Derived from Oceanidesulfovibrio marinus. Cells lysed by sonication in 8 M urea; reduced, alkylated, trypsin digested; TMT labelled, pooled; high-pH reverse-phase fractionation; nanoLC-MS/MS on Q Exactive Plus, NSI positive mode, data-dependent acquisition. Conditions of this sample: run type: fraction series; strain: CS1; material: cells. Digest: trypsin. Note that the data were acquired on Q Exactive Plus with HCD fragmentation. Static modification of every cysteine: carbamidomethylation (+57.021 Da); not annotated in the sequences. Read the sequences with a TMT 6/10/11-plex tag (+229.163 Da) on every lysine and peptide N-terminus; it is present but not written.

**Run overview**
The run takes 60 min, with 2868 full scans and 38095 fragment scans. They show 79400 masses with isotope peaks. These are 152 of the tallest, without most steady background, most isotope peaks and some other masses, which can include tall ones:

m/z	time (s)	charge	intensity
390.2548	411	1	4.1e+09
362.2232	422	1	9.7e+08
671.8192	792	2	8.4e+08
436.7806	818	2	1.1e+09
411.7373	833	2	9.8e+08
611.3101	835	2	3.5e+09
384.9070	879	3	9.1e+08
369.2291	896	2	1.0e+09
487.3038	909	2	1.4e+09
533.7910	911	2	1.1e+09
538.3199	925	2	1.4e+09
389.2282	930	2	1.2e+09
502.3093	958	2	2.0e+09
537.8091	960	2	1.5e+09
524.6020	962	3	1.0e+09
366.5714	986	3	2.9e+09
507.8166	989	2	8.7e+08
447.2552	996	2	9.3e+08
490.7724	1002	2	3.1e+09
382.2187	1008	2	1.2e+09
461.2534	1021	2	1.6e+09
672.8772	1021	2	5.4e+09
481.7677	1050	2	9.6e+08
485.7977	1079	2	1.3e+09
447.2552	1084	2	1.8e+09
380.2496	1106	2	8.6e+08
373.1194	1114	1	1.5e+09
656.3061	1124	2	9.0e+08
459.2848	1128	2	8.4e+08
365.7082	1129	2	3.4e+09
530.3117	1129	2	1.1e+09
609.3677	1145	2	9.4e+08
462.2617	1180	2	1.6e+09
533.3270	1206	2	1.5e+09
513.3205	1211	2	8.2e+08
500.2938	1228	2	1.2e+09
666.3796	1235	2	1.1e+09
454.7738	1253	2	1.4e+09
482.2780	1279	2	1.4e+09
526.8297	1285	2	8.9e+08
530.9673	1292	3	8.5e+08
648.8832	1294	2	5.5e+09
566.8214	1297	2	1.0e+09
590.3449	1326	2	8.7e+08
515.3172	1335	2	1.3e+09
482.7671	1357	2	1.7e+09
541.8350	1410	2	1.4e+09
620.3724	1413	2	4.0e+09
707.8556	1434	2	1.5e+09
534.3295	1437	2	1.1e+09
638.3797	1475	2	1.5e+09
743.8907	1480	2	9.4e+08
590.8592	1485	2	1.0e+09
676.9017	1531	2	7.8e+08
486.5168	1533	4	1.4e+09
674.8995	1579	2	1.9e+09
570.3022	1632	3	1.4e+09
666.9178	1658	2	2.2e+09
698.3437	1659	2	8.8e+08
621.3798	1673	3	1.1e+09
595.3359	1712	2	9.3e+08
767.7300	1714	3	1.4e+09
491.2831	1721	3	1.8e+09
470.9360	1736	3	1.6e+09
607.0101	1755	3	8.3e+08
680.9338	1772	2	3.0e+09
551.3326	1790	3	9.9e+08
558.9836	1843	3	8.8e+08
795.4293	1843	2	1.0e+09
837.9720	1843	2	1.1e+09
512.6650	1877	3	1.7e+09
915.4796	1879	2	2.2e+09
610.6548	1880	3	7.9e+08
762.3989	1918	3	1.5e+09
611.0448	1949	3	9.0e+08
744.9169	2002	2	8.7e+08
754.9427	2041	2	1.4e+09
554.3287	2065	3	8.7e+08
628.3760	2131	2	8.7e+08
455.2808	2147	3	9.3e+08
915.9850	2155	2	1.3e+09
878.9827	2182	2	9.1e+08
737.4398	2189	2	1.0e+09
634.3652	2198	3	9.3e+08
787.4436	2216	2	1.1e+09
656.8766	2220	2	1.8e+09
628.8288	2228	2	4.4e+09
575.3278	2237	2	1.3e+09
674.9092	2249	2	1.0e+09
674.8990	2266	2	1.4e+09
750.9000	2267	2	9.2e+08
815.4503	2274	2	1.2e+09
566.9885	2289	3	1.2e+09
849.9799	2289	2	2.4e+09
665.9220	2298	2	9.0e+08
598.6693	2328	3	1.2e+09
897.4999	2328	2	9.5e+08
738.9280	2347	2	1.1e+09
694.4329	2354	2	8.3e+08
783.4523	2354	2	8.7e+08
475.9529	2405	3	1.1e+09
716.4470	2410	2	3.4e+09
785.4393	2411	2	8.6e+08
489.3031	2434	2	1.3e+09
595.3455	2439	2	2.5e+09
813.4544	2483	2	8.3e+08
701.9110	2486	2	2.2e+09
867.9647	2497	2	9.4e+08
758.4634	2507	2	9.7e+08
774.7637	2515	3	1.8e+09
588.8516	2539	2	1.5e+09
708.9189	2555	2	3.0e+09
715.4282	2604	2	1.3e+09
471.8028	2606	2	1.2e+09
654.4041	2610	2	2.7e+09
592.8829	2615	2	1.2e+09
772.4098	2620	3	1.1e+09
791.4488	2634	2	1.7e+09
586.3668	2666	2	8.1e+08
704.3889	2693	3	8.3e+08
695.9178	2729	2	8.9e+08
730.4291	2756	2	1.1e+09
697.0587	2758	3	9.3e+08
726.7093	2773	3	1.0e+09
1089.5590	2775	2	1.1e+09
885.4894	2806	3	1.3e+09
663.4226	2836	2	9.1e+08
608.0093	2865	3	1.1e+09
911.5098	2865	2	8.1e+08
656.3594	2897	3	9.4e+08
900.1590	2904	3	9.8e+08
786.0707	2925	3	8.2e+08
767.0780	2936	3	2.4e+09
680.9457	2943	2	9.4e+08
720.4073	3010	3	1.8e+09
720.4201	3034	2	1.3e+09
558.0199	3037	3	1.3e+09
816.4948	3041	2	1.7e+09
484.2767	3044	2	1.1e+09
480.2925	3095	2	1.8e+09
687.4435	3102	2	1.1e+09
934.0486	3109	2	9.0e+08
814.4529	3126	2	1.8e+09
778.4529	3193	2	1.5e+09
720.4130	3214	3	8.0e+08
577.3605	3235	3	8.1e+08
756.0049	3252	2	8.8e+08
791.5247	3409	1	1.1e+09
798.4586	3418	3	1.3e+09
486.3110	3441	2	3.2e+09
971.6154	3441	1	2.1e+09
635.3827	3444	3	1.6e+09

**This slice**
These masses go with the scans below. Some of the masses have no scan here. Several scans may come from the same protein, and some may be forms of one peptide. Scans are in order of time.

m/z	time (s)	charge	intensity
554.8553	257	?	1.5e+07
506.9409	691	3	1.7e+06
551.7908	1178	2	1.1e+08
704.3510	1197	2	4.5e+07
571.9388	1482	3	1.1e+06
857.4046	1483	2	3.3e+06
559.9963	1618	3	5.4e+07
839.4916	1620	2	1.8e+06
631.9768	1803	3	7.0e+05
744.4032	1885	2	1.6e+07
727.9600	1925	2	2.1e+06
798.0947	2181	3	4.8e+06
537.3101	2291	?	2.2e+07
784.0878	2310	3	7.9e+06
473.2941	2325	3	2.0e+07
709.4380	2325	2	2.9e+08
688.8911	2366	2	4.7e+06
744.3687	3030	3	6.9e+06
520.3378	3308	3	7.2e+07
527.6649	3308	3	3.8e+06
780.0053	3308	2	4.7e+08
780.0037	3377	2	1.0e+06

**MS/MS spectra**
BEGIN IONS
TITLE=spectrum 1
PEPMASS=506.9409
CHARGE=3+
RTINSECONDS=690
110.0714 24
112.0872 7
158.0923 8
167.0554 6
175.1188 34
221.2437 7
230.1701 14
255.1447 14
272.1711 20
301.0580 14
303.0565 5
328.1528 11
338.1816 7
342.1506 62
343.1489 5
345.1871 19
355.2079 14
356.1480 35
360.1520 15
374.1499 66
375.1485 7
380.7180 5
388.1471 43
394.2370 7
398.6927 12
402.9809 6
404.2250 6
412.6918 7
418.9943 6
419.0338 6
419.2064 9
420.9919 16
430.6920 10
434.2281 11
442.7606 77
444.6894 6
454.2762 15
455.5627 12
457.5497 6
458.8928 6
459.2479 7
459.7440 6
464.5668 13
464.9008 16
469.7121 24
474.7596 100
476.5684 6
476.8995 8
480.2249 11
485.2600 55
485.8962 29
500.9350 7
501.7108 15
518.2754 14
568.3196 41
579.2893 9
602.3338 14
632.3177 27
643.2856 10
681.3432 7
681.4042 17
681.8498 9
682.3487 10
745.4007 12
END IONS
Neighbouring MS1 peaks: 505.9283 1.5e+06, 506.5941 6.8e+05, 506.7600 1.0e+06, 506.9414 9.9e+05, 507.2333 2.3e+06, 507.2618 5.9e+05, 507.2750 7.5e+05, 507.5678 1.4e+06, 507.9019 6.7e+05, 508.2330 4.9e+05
Fragment annotation:
112.0872 imm(R-NH3)
158.0923 y1-NH3
175.1188 y1
230.1701 intact tag
345.1871 y5^2+
404.2250 y3
459.2479 y7^2+
485.2600 b7-NH3^2+
500.9350 precursor-H2O^3+
602.3338 b4
Matches: {"TAAEIDRETQR": "90%"}
Source protein: Twin-arginine translocation pathway signal protein (E8L03_08860, A0ABX6NEK2)

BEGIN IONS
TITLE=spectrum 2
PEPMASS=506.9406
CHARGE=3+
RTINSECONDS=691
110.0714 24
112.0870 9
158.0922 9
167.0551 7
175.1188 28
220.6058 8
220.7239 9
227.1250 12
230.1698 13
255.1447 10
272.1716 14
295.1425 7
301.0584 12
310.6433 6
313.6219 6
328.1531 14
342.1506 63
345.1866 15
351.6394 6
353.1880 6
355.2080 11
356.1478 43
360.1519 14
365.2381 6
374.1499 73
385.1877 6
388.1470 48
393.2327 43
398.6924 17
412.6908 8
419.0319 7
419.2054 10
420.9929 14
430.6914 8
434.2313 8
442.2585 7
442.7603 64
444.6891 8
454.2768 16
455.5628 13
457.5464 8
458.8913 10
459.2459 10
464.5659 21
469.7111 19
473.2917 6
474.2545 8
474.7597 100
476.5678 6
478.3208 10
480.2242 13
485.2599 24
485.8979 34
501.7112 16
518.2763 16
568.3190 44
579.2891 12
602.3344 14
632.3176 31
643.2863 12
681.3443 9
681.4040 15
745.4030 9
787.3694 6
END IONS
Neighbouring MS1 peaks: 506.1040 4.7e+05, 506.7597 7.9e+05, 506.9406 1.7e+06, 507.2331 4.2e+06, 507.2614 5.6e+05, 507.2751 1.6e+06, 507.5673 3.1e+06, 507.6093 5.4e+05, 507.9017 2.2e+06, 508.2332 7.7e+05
The same precursor as scan 1 and at about the same time. Recurring here: scan 1's b4, y1, y5^2+ and y7^2+.
Fragment annotation:
112.0870 imm(R-NH3)
158.0922 y1-NH3
175.1188 y1
230.1698 intact tag
345.1866 y5^2+
459.2459 y7^2+
473.2917 b3
485.2599 b7-NH3^2+
602.3344 b4
787.3694 y6-NH3
Matches: {"TAAEIDRETQR": "90%"}
Source protein: Twin-arginine translocation pathway signal protein (E8L03_08860, A0ABX6NEK2)

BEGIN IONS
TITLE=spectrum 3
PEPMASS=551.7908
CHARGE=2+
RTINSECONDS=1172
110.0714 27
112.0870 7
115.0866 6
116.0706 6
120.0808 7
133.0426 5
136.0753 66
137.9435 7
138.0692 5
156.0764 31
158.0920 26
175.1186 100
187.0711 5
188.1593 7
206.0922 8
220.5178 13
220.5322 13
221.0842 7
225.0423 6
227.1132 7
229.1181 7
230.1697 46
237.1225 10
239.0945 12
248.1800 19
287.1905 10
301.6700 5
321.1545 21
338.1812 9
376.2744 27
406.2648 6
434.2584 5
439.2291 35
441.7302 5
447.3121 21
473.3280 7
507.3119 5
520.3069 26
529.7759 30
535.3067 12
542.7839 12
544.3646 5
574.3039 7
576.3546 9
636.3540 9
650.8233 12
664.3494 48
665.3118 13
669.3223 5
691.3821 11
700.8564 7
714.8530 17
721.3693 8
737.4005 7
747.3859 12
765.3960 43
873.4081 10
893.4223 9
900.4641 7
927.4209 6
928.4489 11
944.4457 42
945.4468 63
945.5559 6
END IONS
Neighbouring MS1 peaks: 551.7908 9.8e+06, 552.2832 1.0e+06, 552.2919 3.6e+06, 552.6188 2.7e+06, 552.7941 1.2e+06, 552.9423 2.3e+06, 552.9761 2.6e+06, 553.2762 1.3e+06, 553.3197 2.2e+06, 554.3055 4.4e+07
Fragment annotation:
112.0870 imm(R-NH3)
120.0808 imm(F)
136.0753 imm(Y)
158.0920 y1-NH3
175.1186 y1
230.1697 intact tag
287.1905 b1
321.1545 y2-NH3
338.1812 y2
406.2648 a2
434.2584 b2
439.2291 y3
507.3119 a3
535.3067 b3
542.7839 precursor-H2O^2+
636.3540 a4
664.3494 b4
669.3223 y5
737.4005 a5
747.3859 b5-H2O
765.3960 b5
Matches: {"GFTETYR": "99%"}
Source protein: P-II family nitrogen regulator (DQK91_05065, A0A6P1ZLM6)
Probable second peptide in the scan: TSSCLDADEAK [z=3] - y1 376.2744, y2 447.3121, y3 576.3546, b4 665.3118, y4 691.3821, b6 893.4223

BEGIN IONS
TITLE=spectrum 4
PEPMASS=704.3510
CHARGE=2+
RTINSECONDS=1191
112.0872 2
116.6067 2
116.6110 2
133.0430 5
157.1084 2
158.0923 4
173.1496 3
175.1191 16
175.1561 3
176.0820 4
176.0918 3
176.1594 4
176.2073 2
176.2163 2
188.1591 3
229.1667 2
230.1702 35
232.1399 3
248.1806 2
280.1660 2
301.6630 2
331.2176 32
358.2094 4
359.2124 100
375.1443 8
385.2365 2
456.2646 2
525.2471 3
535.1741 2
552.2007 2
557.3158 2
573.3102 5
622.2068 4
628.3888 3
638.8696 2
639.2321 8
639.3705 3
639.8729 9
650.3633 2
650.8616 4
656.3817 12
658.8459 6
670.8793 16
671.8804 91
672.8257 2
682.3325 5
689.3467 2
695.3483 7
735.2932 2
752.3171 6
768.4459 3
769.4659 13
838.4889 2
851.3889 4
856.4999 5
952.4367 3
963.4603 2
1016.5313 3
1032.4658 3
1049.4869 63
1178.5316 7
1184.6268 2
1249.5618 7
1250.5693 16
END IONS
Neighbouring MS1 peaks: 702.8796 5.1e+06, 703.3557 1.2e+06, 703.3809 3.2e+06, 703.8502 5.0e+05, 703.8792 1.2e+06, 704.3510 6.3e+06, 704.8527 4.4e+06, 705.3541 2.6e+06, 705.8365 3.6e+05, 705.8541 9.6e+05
Fragment annotation:
112.0872 imm(R-NH3)
133.0430 imm(C(cam))
157.1084 y1-H2O
158.0923 y1-NH3
175.1191 y1
230.1702 intact tag
232.1399 y2
331.2176 a1
359.2124 b1
375.1443 y3-NH3
456.2646 b2
525.2471 y9^2+
535.1741 y4-NH3
552.2007 y4
557.3158 b3
622.2068 y5-NH3
628.3888 a4
639.2321 y5
656.3817 b4
695.3483 precursor-H2O^2+
735.2932 y6-NH3
752.3171 y6
769.4659 b5
838.4889 b6-H2O
851.3889 y7
856.4999 b6
952.4367 y8
1016.5313 b7
1032.4658 y9-NH3
1049.4869 y9
Matches: {"EPTVISCCGR": "99%"}
Source protein: Carbohydrate kinase family protein (DQK91_09390, A0A6P1ZHZ5)

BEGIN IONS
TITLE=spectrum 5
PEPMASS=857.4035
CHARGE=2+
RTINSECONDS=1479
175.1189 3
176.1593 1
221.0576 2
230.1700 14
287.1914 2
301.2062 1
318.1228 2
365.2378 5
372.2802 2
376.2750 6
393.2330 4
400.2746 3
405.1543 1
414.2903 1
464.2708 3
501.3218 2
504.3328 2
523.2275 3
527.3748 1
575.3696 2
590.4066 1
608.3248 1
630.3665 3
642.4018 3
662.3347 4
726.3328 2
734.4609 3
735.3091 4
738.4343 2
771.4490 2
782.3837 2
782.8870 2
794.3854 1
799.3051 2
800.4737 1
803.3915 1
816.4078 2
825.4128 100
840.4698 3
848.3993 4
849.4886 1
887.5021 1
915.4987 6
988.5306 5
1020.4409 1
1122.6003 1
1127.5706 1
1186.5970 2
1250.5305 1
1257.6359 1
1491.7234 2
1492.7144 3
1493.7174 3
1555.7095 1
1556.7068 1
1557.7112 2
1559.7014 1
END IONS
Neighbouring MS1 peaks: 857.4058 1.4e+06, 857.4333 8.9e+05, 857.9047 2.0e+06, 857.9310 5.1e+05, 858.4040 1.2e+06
Fragment annotation:
175.1189 y1
230.1700 intact tag
287.1914 b1
318.1228 y2-NH3
372.2802 a2
400.2746 b2
405.1543 y3-NH3
501.3218 b3
523.2275 y4
630.3665 b4
735.3091 y6-CH4SO
799.3051 y6
800.4737 b6
848.3993 precursor-H2O^2+
887.5021 a7
915.4987 b7
1020.4409 y9-CH4SO
1127.5706 b9-CH4SO
1250.5305 y11-CH4SO
Matches: {"GLTEGLDM(+15.99)ETSCR": "90%"}
Source protein: Carbohydrate kinase family protein (DQK91_09390, A0A6P1ZHZ5)

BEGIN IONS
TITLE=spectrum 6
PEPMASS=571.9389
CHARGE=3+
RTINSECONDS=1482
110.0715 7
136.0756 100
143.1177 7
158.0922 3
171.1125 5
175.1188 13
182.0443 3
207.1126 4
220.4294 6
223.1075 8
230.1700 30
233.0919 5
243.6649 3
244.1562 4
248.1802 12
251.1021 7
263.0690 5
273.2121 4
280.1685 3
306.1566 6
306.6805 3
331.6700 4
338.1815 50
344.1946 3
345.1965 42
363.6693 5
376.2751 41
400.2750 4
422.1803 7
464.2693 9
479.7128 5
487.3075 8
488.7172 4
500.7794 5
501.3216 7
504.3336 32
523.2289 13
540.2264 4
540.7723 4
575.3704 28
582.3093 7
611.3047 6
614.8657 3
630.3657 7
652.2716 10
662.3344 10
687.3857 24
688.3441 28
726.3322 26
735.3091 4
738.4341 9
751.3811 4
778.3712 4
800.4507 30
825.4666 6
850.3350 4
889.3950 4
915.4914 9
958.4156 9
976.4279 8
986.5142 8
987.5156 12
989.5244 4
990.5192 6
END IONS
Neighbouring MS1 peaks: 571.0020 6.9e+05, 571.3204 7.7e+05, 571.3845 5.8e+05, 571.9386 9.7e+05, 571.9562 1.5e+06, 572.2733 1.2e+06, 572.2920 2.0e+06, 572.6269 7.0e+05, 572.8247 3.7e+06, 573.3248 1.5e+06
The same neutral mass as scan 5, in a different charge state and at about the same time. Recurring here: scan 5's b2, b3, b4, b7, y1 and y4.
Fragment annotation:
158.0922 y1-NH3
175.1188 y1
230.1700 intact tag
400.2750 b2
422.1803 y3
501.3216 b3
523.2289 y4
630.3657 b4
652.2716 y5
687.3857 b5
735.3091 y6-CH4SO
850.3350 y7-CH4SO
915.4914 b7
Matches: {"GLTEGLDM(+15.99)ETSCR": "90%"}
Source protein: Carbohydrate kinase family protein (DQK91_09390, A0A6P1ZHZ5)

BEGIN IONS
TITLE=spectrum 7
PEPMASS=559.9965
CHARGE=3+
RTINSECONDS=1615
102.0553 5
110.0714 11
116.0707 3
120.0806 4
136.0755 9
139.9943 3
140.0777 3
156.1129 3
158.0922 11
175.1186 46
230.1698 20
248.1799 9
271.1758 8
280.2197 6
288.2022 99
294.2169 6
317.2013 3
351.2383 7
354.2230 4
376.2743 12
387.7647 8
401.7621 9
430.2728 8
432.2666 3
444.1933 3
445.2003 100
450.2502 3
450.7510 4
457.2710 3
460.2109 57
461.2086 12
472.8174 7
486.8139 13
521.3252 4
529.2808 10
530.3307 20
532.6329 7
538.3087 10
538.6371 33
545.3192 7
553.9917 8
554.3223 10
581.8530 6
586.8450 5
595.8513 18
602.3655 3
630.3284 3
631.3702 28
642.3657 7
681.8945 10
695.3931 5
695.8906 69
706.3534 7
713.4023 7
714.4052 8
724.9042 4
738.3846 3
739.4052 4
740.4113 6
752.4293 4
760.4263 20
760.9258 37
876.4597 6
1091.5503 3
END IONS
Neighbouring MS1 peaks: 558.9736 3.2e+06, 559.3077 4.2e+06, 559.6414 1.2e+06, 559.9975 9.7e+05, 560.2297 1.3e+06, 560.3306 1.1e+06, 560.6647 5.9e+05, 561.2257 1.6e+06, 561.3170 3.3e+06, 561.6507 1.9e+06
Fragment annotation:
102.0553 imm(E)
158.0922 y1-NH3
175.1186 y1
230.1698 intact tag
271.1758 y2-NH3
288.2022 y2
294.2169 b1^2+
351.2383 b2^2+
401.7621 b3^2+
430.2728 b4^2+
486.8139 b5^2+
521.3252 b6-H2O^2+
530.3307 b6^2+
553.9917 precursor-H2O^3+
554.3223 precursor-NH3^3+
586.8450 b7-H2O^2+
595.8513 b7^2+
631.3702 b8^2+
695.8906 b9^2+
706.3534 y6
752.4293 b10^2+
876.4597 y8
1091.5503 y10
Matches: {"KNTGLSMAEIR": "99%"}
Source protein: Carbohydrate kinase family protein (DQK91_09390, A0A6P1ZHZ5)

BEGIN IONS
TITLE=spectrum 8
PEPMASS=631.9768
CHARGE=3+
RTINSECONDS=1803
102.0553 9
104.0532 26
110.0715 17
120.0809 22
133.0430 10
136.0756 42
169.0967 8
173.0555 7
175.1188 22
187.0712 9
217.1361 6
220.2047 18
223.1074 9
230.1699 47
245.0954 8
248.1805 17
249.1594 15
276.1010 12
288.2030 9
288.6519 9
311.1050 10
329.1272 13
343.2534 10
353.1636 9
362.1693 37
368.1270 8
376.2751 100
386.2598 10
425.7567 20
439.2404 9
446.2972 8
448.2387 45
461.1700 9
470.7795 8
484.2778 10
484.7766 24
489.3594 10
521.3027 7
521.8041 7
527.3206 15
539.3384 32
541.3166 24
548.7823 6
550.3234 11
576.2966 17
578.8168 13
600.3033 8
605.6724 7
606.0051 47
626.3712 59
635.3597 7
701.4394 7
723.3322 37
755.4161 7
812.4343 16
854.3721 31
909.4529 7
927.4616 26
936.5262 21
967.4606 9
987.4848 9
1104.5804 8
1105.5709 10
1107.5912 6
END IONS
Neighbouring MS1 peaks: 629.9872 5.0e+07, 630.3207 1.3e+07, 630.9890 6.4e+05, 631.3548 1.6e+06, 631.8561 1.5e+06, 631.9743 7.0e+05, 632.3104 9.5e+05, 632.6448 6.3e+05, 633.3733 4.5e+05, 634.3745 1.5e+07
Fragment annotation: -
Matches: not identified

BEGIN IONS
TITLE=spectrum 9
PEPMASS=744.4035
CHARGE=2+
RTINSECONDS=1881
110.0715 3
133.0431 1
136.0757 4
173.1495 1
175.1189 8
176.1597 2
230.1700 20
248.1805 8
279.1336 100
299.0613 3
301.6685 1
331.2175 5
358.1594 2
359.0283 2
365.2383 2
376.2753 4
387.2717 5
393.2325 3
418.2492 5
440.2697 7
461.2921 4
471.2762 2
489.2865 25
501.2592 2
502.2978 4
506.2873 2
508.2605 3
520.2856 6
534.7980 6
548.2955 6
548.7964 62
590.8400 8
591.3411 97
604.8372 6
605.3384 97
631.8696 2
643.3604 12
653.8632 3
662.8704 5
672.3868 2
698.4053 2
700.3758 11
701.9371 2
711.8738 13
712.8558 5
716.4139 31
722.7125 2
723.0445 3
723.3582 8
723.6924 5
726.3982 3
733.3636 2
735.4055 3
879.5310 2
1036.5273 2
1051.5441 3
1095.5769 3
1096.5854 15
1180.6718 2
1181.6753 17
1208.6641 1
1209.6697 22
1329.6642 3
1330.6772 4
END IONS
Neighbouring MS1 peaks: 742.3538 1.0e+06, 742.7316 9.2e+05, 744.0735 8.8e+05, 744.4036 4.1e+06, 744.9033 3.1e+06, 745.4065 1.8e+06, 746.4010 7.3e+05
Fragment annotation:
133.0431 imm(C(cam))
136.0757 imm(Y)
230.1700 intact tag
279.1336 y2
365.2383 a1
393.2325 b1
520.2856 b4^2+
548.7964 b5^2+
605.3384 b6^2+
653.8632 b7^2+
879.5310 b3
1095.5769 y7
1096.5854 b5
1181.6753 a6
1209.6697 b6
Matches: {"YKECGIPY": "95%"}
Source protein: Carbohydrate kinase family protein (DQK91_09390, A0A6P1ZHZ5)

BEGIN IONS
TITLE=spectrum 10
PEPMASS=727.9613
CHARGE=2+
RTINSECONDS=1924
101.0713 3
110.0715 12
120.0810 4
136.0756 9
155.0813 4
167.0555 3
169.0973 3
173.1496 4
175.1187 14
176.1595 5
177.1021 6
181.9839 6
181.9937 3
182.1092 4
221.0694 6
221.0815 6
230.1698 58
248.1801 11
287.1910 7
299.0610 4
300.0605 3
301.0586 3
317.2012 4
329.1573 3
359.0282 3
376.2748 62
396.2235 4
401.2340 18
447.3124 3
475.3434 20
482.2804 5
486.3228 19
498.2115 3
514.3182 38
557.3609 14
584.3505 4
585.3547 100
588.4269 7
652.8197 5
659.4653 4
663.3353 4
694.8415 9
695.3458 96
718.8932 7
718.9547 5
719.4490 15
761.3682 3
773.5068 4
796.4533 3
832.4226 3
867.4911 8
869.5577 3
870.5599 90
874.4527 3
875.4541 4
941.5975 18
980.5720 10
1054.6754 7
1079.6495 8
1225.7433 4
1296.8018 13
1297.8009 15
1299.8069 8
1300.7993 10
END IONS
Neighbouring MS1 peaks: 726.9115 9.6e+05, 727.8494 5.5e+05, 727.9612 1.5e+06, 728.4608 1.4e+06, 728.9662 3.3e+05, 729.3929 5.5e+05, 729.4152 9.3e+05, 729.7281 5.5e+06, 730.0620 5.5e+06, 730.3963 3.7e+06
Fragment annotation:
155.0813 int PG
169.0973 int AP
230.1698 intact tag
287.1910 b1
376.2748 y1
396.2235 int NLAP
401.2340 b2
475.3434 y2
486.3228 a3
514.3182 b3
557.3609 a4
585.3547 b4
588.4269 y3
659.4653 y4
718.9547 precursor-H2O^2+
719.4490 precursor-NH3^2+
773.5068 y6
796.4533 b7
867.4911 b8
870.5599 y7
941.5975 y8
980.5720 b9
1054.6754 y9
1079.6495 b10
Matches: {"GNLAPGGAIVK": "99%"}
Source protein: Dihydroxy-acid dehydratase (E8L03_00175, A0ABX6NA07)

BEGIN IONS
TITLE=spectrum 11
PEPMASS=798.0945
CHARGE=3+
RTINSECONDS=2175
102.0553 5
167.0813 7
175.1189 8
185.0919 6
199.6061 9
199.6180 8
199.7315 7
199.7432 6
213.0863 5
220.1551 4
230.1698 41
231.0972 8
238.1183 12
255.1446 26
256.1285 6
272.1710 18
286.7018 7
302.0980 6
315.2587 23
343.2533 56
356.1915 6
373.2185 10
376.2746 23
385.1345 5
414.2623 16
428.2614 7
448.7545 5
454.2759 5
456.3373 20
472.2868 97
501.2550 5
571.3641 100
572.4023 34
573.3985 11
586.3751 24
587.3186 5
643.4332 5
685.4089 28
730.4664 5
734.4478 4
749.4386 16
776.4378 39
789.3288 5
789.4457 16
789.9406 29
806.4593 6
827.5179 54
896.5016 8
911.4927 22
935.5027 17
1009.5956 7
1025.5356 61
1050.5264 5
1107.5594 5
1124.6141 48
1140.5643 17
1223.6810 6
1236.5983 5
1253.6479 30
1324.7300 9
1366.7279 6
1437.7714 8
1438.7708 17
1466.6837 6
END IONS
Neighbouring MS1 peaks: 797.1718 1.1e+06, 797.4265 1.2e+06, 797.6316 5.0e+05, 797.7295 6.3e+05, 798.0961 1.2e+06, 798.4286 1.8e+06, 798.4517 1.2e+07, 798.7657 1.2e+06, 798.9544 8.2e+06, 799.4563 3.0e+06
Fragment annotation:
102.0553 imm(E)
230.1698 intact tag
238.1183 int PSA-H2O
256.1285 int PSA
286.7018 y3^2+
302.0980 int GEN(+0.98)
376.2746 y1
414.2623 y6^2+
586.3751 b4
643.4332 y4
730.4664 y5
749.4386 b5
806.4593 b6
827.5179 y6
935.5027 b7
1050.5264 b8
1107.5594 b9
1236.5983 b10
1324.7300 y11-H2O
1466.6837 b12
Matches: {"GSVIYGEN(+0.98)GETEVPSAPVK": "99%"}
Source protein: Carbohydrate kinase family protein (DQK91_09390, A0A6P1ZHZ5)

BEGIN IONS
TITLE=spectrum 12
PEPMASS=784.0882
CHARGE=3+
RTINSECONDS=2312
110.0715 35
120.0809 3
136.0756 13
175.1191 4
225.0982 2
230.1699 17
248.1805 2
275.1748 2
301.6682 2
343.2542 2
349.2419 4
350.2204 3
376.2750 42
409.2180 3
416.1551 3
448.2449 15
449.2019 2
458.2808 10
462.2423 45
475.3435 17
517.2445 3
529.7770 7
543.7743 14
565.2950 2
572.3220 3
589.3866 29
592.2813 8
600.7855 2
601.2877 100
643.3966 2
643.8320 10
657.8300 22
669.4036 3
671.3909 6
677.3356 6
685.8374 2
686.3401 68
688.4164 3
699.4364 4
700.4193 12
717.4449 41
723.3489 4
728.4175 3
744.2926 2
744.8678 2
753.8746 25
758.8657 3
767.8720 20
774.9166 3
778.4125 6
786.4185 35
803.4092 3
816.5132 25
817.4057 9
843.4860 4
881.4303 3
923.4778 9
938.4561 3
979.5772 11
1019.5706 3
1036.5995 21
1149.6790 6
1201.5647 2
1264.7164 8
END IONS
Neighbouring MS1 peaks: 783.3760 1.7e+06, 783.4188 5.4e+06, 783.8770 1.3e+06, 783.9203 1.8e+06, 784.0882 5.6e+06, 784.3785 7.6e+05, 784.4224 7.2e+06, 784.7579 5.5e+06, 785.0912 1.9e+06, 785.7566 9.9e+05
Fragment annotation:
110.0715 imm(H)
136.0756 imm(Y)
230.1699 intact tag
343.2542 b1
376.2750 y1
416.1551 int DHY
449.2019 int YDLG
458.2808 b2
462.2423 b7^2+
475.3435 y2
543.7743 b8^2+
572.3220 b4
589.3866 y3
592.2813 b9-H2O^2+
601.2877 b9^2+
643.3966 a5
657.8300 b10^2+
671.3909 b5
677.3356 b11-H2O^2+
686.3401 b11^2+
699.4364 y4-H2O
700.4193 y4-NH3
717.4449 y4
758.8657 b12-H2O^2+
767.8720 b12^2+
778.4125 precursor-NH3^3+
786.4185 b6
816.5132 y5
817.4057 b13^2+
881.4303 b14^2+
923.4778 b7
938.4561 b15^2+
979.5772 y6
1019.5706 y7-NH3
1036.5995 y7
1149.6790 y8
1201.5647 b9
1264.7164 y9
Matches: {"LDGGVDHYDLGYVQNVK": "99%"}
Source protein: DUF342 domain-containing protein (DQK91_02100, A0A6P1ZN70)

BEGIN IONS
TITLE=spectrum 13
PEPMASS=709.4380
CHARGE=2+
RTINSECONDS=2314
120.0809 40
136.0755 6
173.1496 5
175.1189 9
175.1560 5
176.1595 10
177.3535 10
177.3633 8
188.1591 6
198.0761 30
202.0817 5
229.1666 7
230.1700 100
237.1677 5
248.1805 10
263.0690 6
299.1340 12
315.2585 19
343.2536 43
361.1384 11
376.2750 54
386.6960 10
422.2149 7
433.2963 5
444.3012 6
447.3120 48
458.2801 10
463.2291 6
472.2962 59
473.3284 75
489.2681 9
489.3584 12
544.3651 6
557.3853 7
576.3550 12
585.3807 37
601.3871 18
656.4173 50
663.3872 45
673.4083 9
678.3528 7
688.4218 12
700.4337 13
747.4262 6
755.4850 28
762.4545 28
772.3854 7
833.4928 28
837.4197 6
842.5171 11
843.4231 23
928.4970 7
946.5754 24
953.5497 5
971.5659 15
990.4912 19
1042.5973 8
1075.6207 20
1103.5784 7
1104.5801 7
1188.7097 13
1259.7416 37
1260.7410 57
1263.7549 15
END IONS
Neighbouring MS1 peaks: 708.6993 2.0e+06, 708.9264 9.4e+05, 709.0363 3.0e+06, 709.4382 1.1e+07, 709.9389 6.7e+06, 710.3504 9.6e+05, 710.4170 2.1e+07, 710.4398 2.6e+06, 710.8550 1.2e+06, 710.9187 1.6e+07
Fragment annotation:
230.1700 intact tag
315.2585 a1
343.2536 b1
376.2750 y1
444.3012 a2
447.3120 y2
472.2962 b2
557.3853 a3
576.3550 y3
585.3807 b3
656.4173 b4
663.3872 y4
700.4337 precursor-H2O^2+
755.4850 b5
762.4545 y5
833.4928 y6
842.5171 b6
946.5754 y7
953.5497 b7-H2O
971.5659 b7
1042.5973 b8
1075.6207 y8
Matches: {"LELAVSEAK": "99%"}
Source protein: P-II family nitrogen regulator (DQK91_05065, A0A6P1ZLM6)
Probable second peptide in the scan: VCPEGAFLADM(+15.99)SGAPK [z=3] - y2 473.3284, b2 489.2681, y3 544.3651, y4 601.3871, y5 688.4218, b5 772.3854, b6 843.4231, b7 990.4912, b8 1103.5784

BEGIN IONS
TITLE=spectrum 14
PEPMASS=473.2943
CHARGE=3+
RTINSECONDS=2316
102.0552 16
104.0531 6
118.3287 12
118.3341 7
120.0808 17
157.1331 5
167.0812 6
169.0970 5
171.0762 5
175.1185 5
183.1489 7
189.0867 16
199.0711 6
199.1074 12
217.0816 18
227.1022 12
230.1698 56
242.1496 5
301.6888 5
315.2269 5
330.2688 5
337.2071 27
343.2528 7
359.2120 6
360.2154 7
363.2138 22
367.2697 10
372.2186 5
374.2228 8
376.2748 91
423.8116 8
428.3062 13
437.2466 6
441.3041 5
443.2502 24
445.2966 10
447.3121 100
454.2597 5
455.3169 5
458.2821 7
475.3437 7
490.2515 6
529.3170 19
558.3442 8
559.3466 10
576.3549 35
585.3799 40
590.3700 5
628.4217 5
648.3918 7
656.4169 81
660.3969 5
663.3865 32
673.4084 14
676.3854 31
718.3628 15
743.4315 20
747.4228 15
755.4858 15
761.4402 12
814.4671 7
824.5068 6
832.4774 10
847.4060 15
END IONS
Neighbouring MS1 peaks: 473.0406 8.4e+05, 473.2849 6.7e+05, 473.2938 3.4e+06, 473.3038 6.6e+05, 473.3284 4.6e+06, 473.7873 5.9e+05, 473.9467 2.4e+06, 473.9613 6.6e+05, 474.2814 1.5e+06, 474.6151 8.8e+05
Same neutral mass as scan 13, at another charge and at about the same time. Shared peaks include scan 13's b1, b3, b4, b5, y1, y2, y3 and y4.
Fragment annotation:
102.0552 imm(E)
189.0867 int SE-CO
199.0711 int SE-H2O
217.0816 int SE
230.1698 intact tag
343.2528 b1
359.2120 y8^3+
376.2748 y1
447.3121 y2
558.3442 y3-H2O
576.3549 y3
585.3799 b3
628.4217 a4
656.4169 b4
663.3865 y4
755.4858 b5
824.5068 b6-H2O
Matches: {"LELAVSEAK": "99%"}
Source protein: P-II family nitrogen regulator (DQK91_05065, A0A6P1ZLM6)
Probable second peptide in the scan: LDAFAPEAK [z=3] - b2 458.2821, b3 529.3170, y4 673.4084, b4 676.3854, b5 747.4228

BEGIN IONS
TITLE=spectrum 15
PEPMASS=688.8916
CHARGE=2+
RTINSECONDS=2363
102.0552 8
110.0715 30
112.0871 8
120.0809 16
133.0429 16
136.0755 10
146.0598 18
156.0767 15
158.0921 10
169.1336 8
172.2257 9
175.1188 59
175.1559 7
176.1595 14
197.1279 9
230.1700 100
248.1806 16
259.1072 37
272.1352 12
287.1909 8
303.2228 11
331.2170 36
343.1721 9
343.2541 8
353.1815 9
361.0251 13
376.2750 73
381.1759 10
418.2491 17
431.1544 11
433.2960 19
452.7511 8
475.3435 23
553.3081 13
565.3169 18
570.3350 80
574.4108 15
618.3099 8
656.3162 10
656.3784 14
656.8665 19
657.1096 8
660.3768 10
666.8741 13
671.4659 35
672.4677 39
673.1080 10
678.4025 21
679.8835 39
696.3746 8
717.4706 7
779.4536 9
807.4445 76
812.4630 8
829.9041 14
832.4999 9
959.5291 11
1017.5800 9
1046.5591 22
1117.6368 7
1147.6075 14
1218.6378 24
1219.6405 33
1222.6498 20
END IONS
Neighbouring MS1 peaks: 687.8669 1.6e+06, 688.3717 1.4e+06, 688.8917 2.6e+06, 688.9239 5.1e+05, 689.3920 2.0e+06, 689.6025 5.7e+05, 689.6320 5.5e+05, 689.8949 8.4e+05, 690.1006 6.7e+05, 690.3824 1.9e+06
Fragment annotation:
102.0552 imm(E)
112.0871 imm(R-NH3)
120.0809 imm(F)
158.0921 y1-NH3
175.1188 y1
230.1700 intact tag
272.1352 y2-NH3
303.2228 a1
331.2170 b1
343.1721 y3-NH3
418.2491 b2
553.3081 y5-NH3
565.3169 b3
570.3350 y5
678.4025 b4
679.8835 precursor-H2O^2+
779.4536 a5
807.4445 b5
812.4630 y7
959.5291 y8
1017.5800 b7
1046.5591 y9
Matches: {"TSFLEPLANR": "99%"}
Source protein: Uncharacterized protein (DQK91_07875, A0A6P1ZHI8)

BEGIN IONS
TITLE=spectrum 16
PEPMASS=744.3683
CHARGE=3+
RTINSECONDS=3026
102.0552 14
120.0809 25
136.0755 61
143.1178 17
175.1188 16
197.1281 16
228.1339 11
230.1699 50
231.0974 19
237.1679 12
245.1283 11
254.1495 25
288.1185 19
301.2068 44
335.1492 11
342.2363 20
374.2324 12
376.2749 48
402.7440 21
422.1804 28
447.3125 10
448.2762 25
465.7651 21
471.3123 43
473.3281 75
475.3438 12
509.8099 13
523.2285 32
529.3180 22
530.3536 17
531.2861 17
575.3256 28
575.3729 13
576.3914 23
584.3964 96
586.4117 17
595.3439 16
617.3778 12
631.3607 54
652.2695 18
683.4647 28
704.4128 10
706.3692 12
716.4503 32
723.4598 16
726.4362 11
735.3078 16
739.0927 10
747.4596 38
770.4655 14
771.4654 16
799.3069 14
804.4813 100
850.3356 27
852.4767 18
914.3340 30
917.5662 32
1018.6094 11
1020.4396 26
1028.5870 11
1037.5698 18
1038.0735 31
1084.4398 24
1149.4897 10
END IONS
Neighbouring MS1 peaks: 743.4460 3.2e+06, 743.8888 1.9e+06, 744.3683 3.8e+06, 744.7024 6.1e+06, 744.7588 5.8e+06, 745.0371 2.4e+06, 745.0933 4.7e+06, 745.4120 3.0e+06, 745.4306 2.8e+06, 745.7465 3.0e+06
Relative to scan 6, this peptide measures about 517.29 Da heavier. Shared peaks include that scan's y1, y3, y4 and y5. Shifted by that mass: that scan's b2 to 917.5662 (b7 here), b3 to 1018.6094 (b8 here).
Fragment annotation:
102.0552 imm(E)
136.0755 imm(Y)
175.1188 y1
230.1699 intact tag
288.1185 int TEG
301.2068 b1
335.1492 y2
422.1804 y3
471.3123 b3
523.2285 y4
584.3964 b4
652.2695 y5
735.3078 y6-CH4SO
747.4596 b5
799.3069 y6
804.4813 b6
850.3356 y7-CH4SO
914.3340 y7
917.5662 b7
1018.6094 b8
1020.4396 y9-CH4SO
1084.4398 y9
1149.4897 y10-CH4SO
Matches: {"AGLIYGLTEGLDM(+15.99)ETSCR": "99%"}
Source protein: Carbohydrate kinase family protein (DQK91_09390, A0A6P1ZHZ5)

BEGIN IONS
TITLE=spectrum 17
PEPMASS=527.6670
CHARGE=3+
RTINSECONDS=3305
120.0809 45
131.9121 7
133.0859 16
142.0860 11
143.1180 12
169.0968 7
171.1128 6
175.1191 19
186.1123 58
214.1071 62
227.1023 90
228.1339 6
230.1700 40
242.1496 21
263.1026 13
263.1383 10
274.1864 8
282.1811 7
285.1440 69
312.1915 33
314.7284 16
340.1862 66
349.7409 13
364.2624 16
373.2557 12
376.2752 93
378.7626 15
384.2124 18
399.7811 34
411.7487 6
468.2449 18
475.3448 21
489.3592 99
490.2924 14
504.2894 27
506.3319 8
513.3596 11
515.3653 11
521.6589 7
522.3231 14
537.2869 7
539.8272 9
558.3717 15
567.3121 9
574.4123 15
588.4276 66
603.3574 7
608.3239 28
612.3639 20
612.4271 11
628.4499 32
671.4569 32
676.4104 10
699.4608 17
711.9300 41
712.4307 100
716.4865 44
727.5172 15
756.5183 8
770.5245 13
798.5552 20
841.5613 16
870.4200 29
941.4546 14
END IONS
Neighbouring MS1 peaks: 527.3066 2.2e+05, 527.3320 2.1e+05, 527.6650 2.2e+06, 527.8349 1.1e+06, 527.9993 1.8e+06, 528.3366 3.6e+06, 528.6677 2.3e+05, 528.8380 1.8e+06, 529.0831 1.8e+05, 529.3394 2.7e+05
Fragment annotation:
120.0809 imm(F)
230.1700 intact tag
376.2752 y1
411.7487 y5^2+
475.3448 y2
513.3596 b3
521.6589 precursor-H2O^3+
574.4123 y3
612.4271 b4
Matches: {"GILVFPEVVK, carrying a sodium ion in place of a proton (+21.982 Da) at an undetermined site": "40%", "none of these": "60%"}
Source protein: Twin-arginine translocation pathway signal protein (E8L03_08860, A0ABX6NEK2), if the peptide is right

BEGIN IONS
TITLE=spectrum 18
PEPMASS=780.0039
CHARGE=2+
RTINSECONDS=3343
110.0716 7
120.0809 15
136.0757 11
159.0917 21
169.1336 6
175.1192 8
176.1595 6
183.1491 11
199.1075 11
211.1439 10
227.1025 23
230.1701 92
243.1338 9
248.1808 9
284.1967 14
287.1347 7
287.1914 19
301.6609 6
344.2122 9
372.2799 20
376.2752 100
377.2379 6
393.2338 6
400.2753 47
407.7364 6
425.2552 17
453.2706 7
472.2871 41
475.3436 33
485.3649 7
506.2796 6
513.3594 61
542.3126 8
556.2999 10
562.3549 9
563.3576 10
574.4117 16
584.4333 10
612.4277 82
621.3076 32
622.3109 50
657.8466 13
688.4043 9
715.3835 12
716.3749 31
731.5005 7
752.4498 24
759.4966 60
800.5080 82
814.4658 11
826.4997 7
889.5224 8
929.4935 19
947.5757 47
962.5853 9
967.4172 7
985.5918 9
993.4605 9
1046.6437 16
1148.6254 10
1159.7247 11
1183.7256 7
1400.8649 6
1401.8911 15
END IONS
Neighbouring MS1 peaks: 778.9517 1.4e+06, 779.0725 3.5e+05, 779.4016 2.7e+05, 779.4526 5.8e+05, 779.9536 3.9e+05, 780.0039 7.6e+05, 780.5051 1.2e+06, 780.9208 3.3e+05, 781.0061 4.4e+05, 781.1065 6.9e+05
Fragment annotation:
120.0809 imm(F)
199.1075 int PE-CO
227.1025 int PE
230.1701 intact tag
287.1914 b1
372.2799 a2
376.2752 y1
400.2753 b2
475.3436 y2
485.3649 a3
513.3594 b3
574.4117 y3
584.4333 a4
612.4277 b4
731.5005 a5
759.4966 b5
800.5080 y5
947.5757 y6
985.5918 b7
1046.6437 y7
1159.7247 y8
1183.7256 b9
Matches: {"GILVFPEVVK": "99%"}
Source protein: Twin-arginine translocation pathway signal protein (E8L03_08860, A0ABX6NEK2)

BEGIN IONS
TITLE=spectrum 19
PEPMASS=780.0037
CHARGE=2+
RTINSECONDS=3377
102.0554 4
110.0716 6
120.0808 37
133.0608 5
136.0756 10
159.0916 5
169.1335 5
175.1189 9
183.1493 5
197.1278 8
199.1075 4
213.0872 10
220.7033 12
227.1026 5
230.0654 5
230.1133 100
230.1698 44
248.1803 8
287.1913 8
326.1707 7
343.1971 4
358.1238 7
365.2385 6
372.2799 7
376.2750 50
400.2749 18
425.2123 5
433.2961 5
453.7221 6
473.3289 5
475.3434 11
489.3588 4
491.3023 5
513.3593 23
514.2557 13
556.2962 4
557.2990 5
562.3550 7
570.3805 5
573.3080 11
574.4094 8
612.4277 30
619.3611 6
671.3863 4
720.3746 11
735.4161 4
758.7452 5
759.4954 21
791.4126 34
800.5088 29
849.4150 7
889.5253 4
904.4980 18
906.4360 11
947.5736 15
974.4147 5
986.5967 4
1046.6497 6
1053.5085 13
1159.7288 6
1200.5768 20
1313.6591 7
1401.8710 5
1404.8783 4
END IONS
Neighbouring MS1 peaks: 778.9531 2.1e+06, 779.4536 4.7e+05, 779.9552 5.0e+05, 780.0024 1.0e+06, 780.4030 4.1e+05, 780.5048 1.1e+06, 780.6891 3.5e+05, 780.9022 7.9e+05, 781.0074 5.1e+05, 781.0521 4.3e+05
Same precursor as scan 18. Recurring here: scan 18's b5, y1, y2, y3, y5, y6, y7 and y8.
Fragment annotation:
102.0554 imm(E)
120.0808 imm(F)
230.1698 intact tag
287.1913 b1
326.1707 int PEV
372.2799 a2
376.2750 y1
400.2749 b2
475.3434 y2
513.3593 b3
574.4094 y3
612.4277 b4
759.4954 b5
800.5088 y5
947.5736 y6
1046.6497 y7
1159.7288 y8
Matches: {"GILVFPEVVK": "99%"}
Source protein: Twin-arginine translocation pathway signal protein (E8L03_08860, A0ABX6NEK2)
Probable second peptide in the scan: DLDFAIIGAGVM(+15.99)DFDHAMR [z=3] - y1 175.1189, y4 514.2557, b3 573.3080, b4 720.3746, b5 791.4126, b6 904.4980

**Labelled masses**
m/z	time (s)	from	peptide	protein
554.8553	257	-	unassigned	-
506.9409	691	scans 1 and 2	TAAEIDRETQR	Twin-arginine translocation pathway signal protein (A0ABX6NEK2)
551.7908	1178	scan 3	GFTETYR	P-II family nitrogen regulator (A0A6P1ZLM6)
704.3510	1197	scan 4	EPTVISCCGR	Carbohydrate kinase family protein (A0A6P1ZHZ5)
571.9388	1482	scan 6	GLTEGLDM(+15.99)ETSCR	Carbohydrate kinase family protein (A0A6P1ZHZ5)
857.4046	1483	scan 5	GLTEGLDM(+15.99)ETSCR	Carbohydrate kinase family protein (A0A6P1ZHZ5)
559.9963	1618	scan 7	KNTGLSMAEIR	Carbohydrate kinase family protein (A0A6P1ZHZ5)
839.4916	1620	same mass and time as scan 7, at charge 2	KNTGLSMAEIR	Carbohydrate kinase family protein (A0A6P1ZHZ5)
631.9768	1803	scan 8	unassigned	-
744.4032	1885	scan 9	YKECGIPY	Carbohydrate kinase family protein (A0A6P1ZHZ5)
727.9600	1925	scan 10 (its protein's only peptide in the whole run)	GNLAPGGAIVK	Dihydroxy-acid dehydratase (A0ABX6NA07) (rests on one peptide)
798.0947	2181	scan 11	GSVIYGEN(+0.98)GETEVPSAPVK	Carbohydrate kinase family protein (A0A6P1ZHZ5)
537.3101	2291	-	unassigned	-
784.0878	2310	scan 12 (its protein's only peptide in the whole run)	LDGGVDHYDLGYVQNVK	DUF342 domain-containing protein (A0A6P1ZN70) (rests on one peptide)
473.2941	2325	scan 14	LELAVSEAK	P-II family nitrogen regulator (A0A6P1ZLM6)
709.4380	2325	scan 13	LELAVSEAK	P-II family nitrogen regulator (A0A6P1ZLM6)
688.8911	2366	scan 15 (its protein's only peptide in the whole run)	TSFLEPLANR	Uncharacterized protein (A0A6P1ZHI8) (rests on one peptide)
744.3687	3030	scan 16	AGLIYGLTEGLDM(+15.99)ETSCR	Carbohydrate kinase family protein (A0A6P1ZHZ5)
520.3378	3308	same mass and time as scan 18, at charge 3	GILVFPEVVK	Twin-arginine translocation pathway signal protein (A0ABX6NEK2)
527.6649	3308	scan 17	GILVFPEVVK + a sodium ion in place of a proton (+21.982 Da) (site open) (only a guess)	Twin-arginine translocation pathway signal protein (A0ABX6NEK2), if the peptide is right
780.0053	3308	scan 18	GILVFPEVVK	Twin-arginine translocation pathway signal protein (A0ABX6NEK2)
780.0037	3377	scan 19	GILVFPEVVK	Twin-arginine translocation pathway signal protein (A0ABX6NEK2)

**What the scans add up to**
- Scans 1, 2, 18 and 19: 2 peptides of Twin-arginine translocation pathway signal protein (E8L03_08860, A0ABX6NEK2). These scans cover residues 30-40 and 61-70 of its 185 residues. Scan 17 may belong here too.
- Scans 3, 13 and 14: 2 peptides of P-II family nitrogen regulator (DQK91_05065, A0A6P1ZLM6). These scans cover residues 41-47 and 61-69 of its 110 residues.
- Scans 4, 5, 6, 7, 9, 11 and 16: 6 peptides of Carbohydrate kinase family protein (DQK91_09390, A0A6P1ZHZ5). These scans cover residues 63-72, 156-163, 201-211, 225-243 and 257-274 of its 311 residues.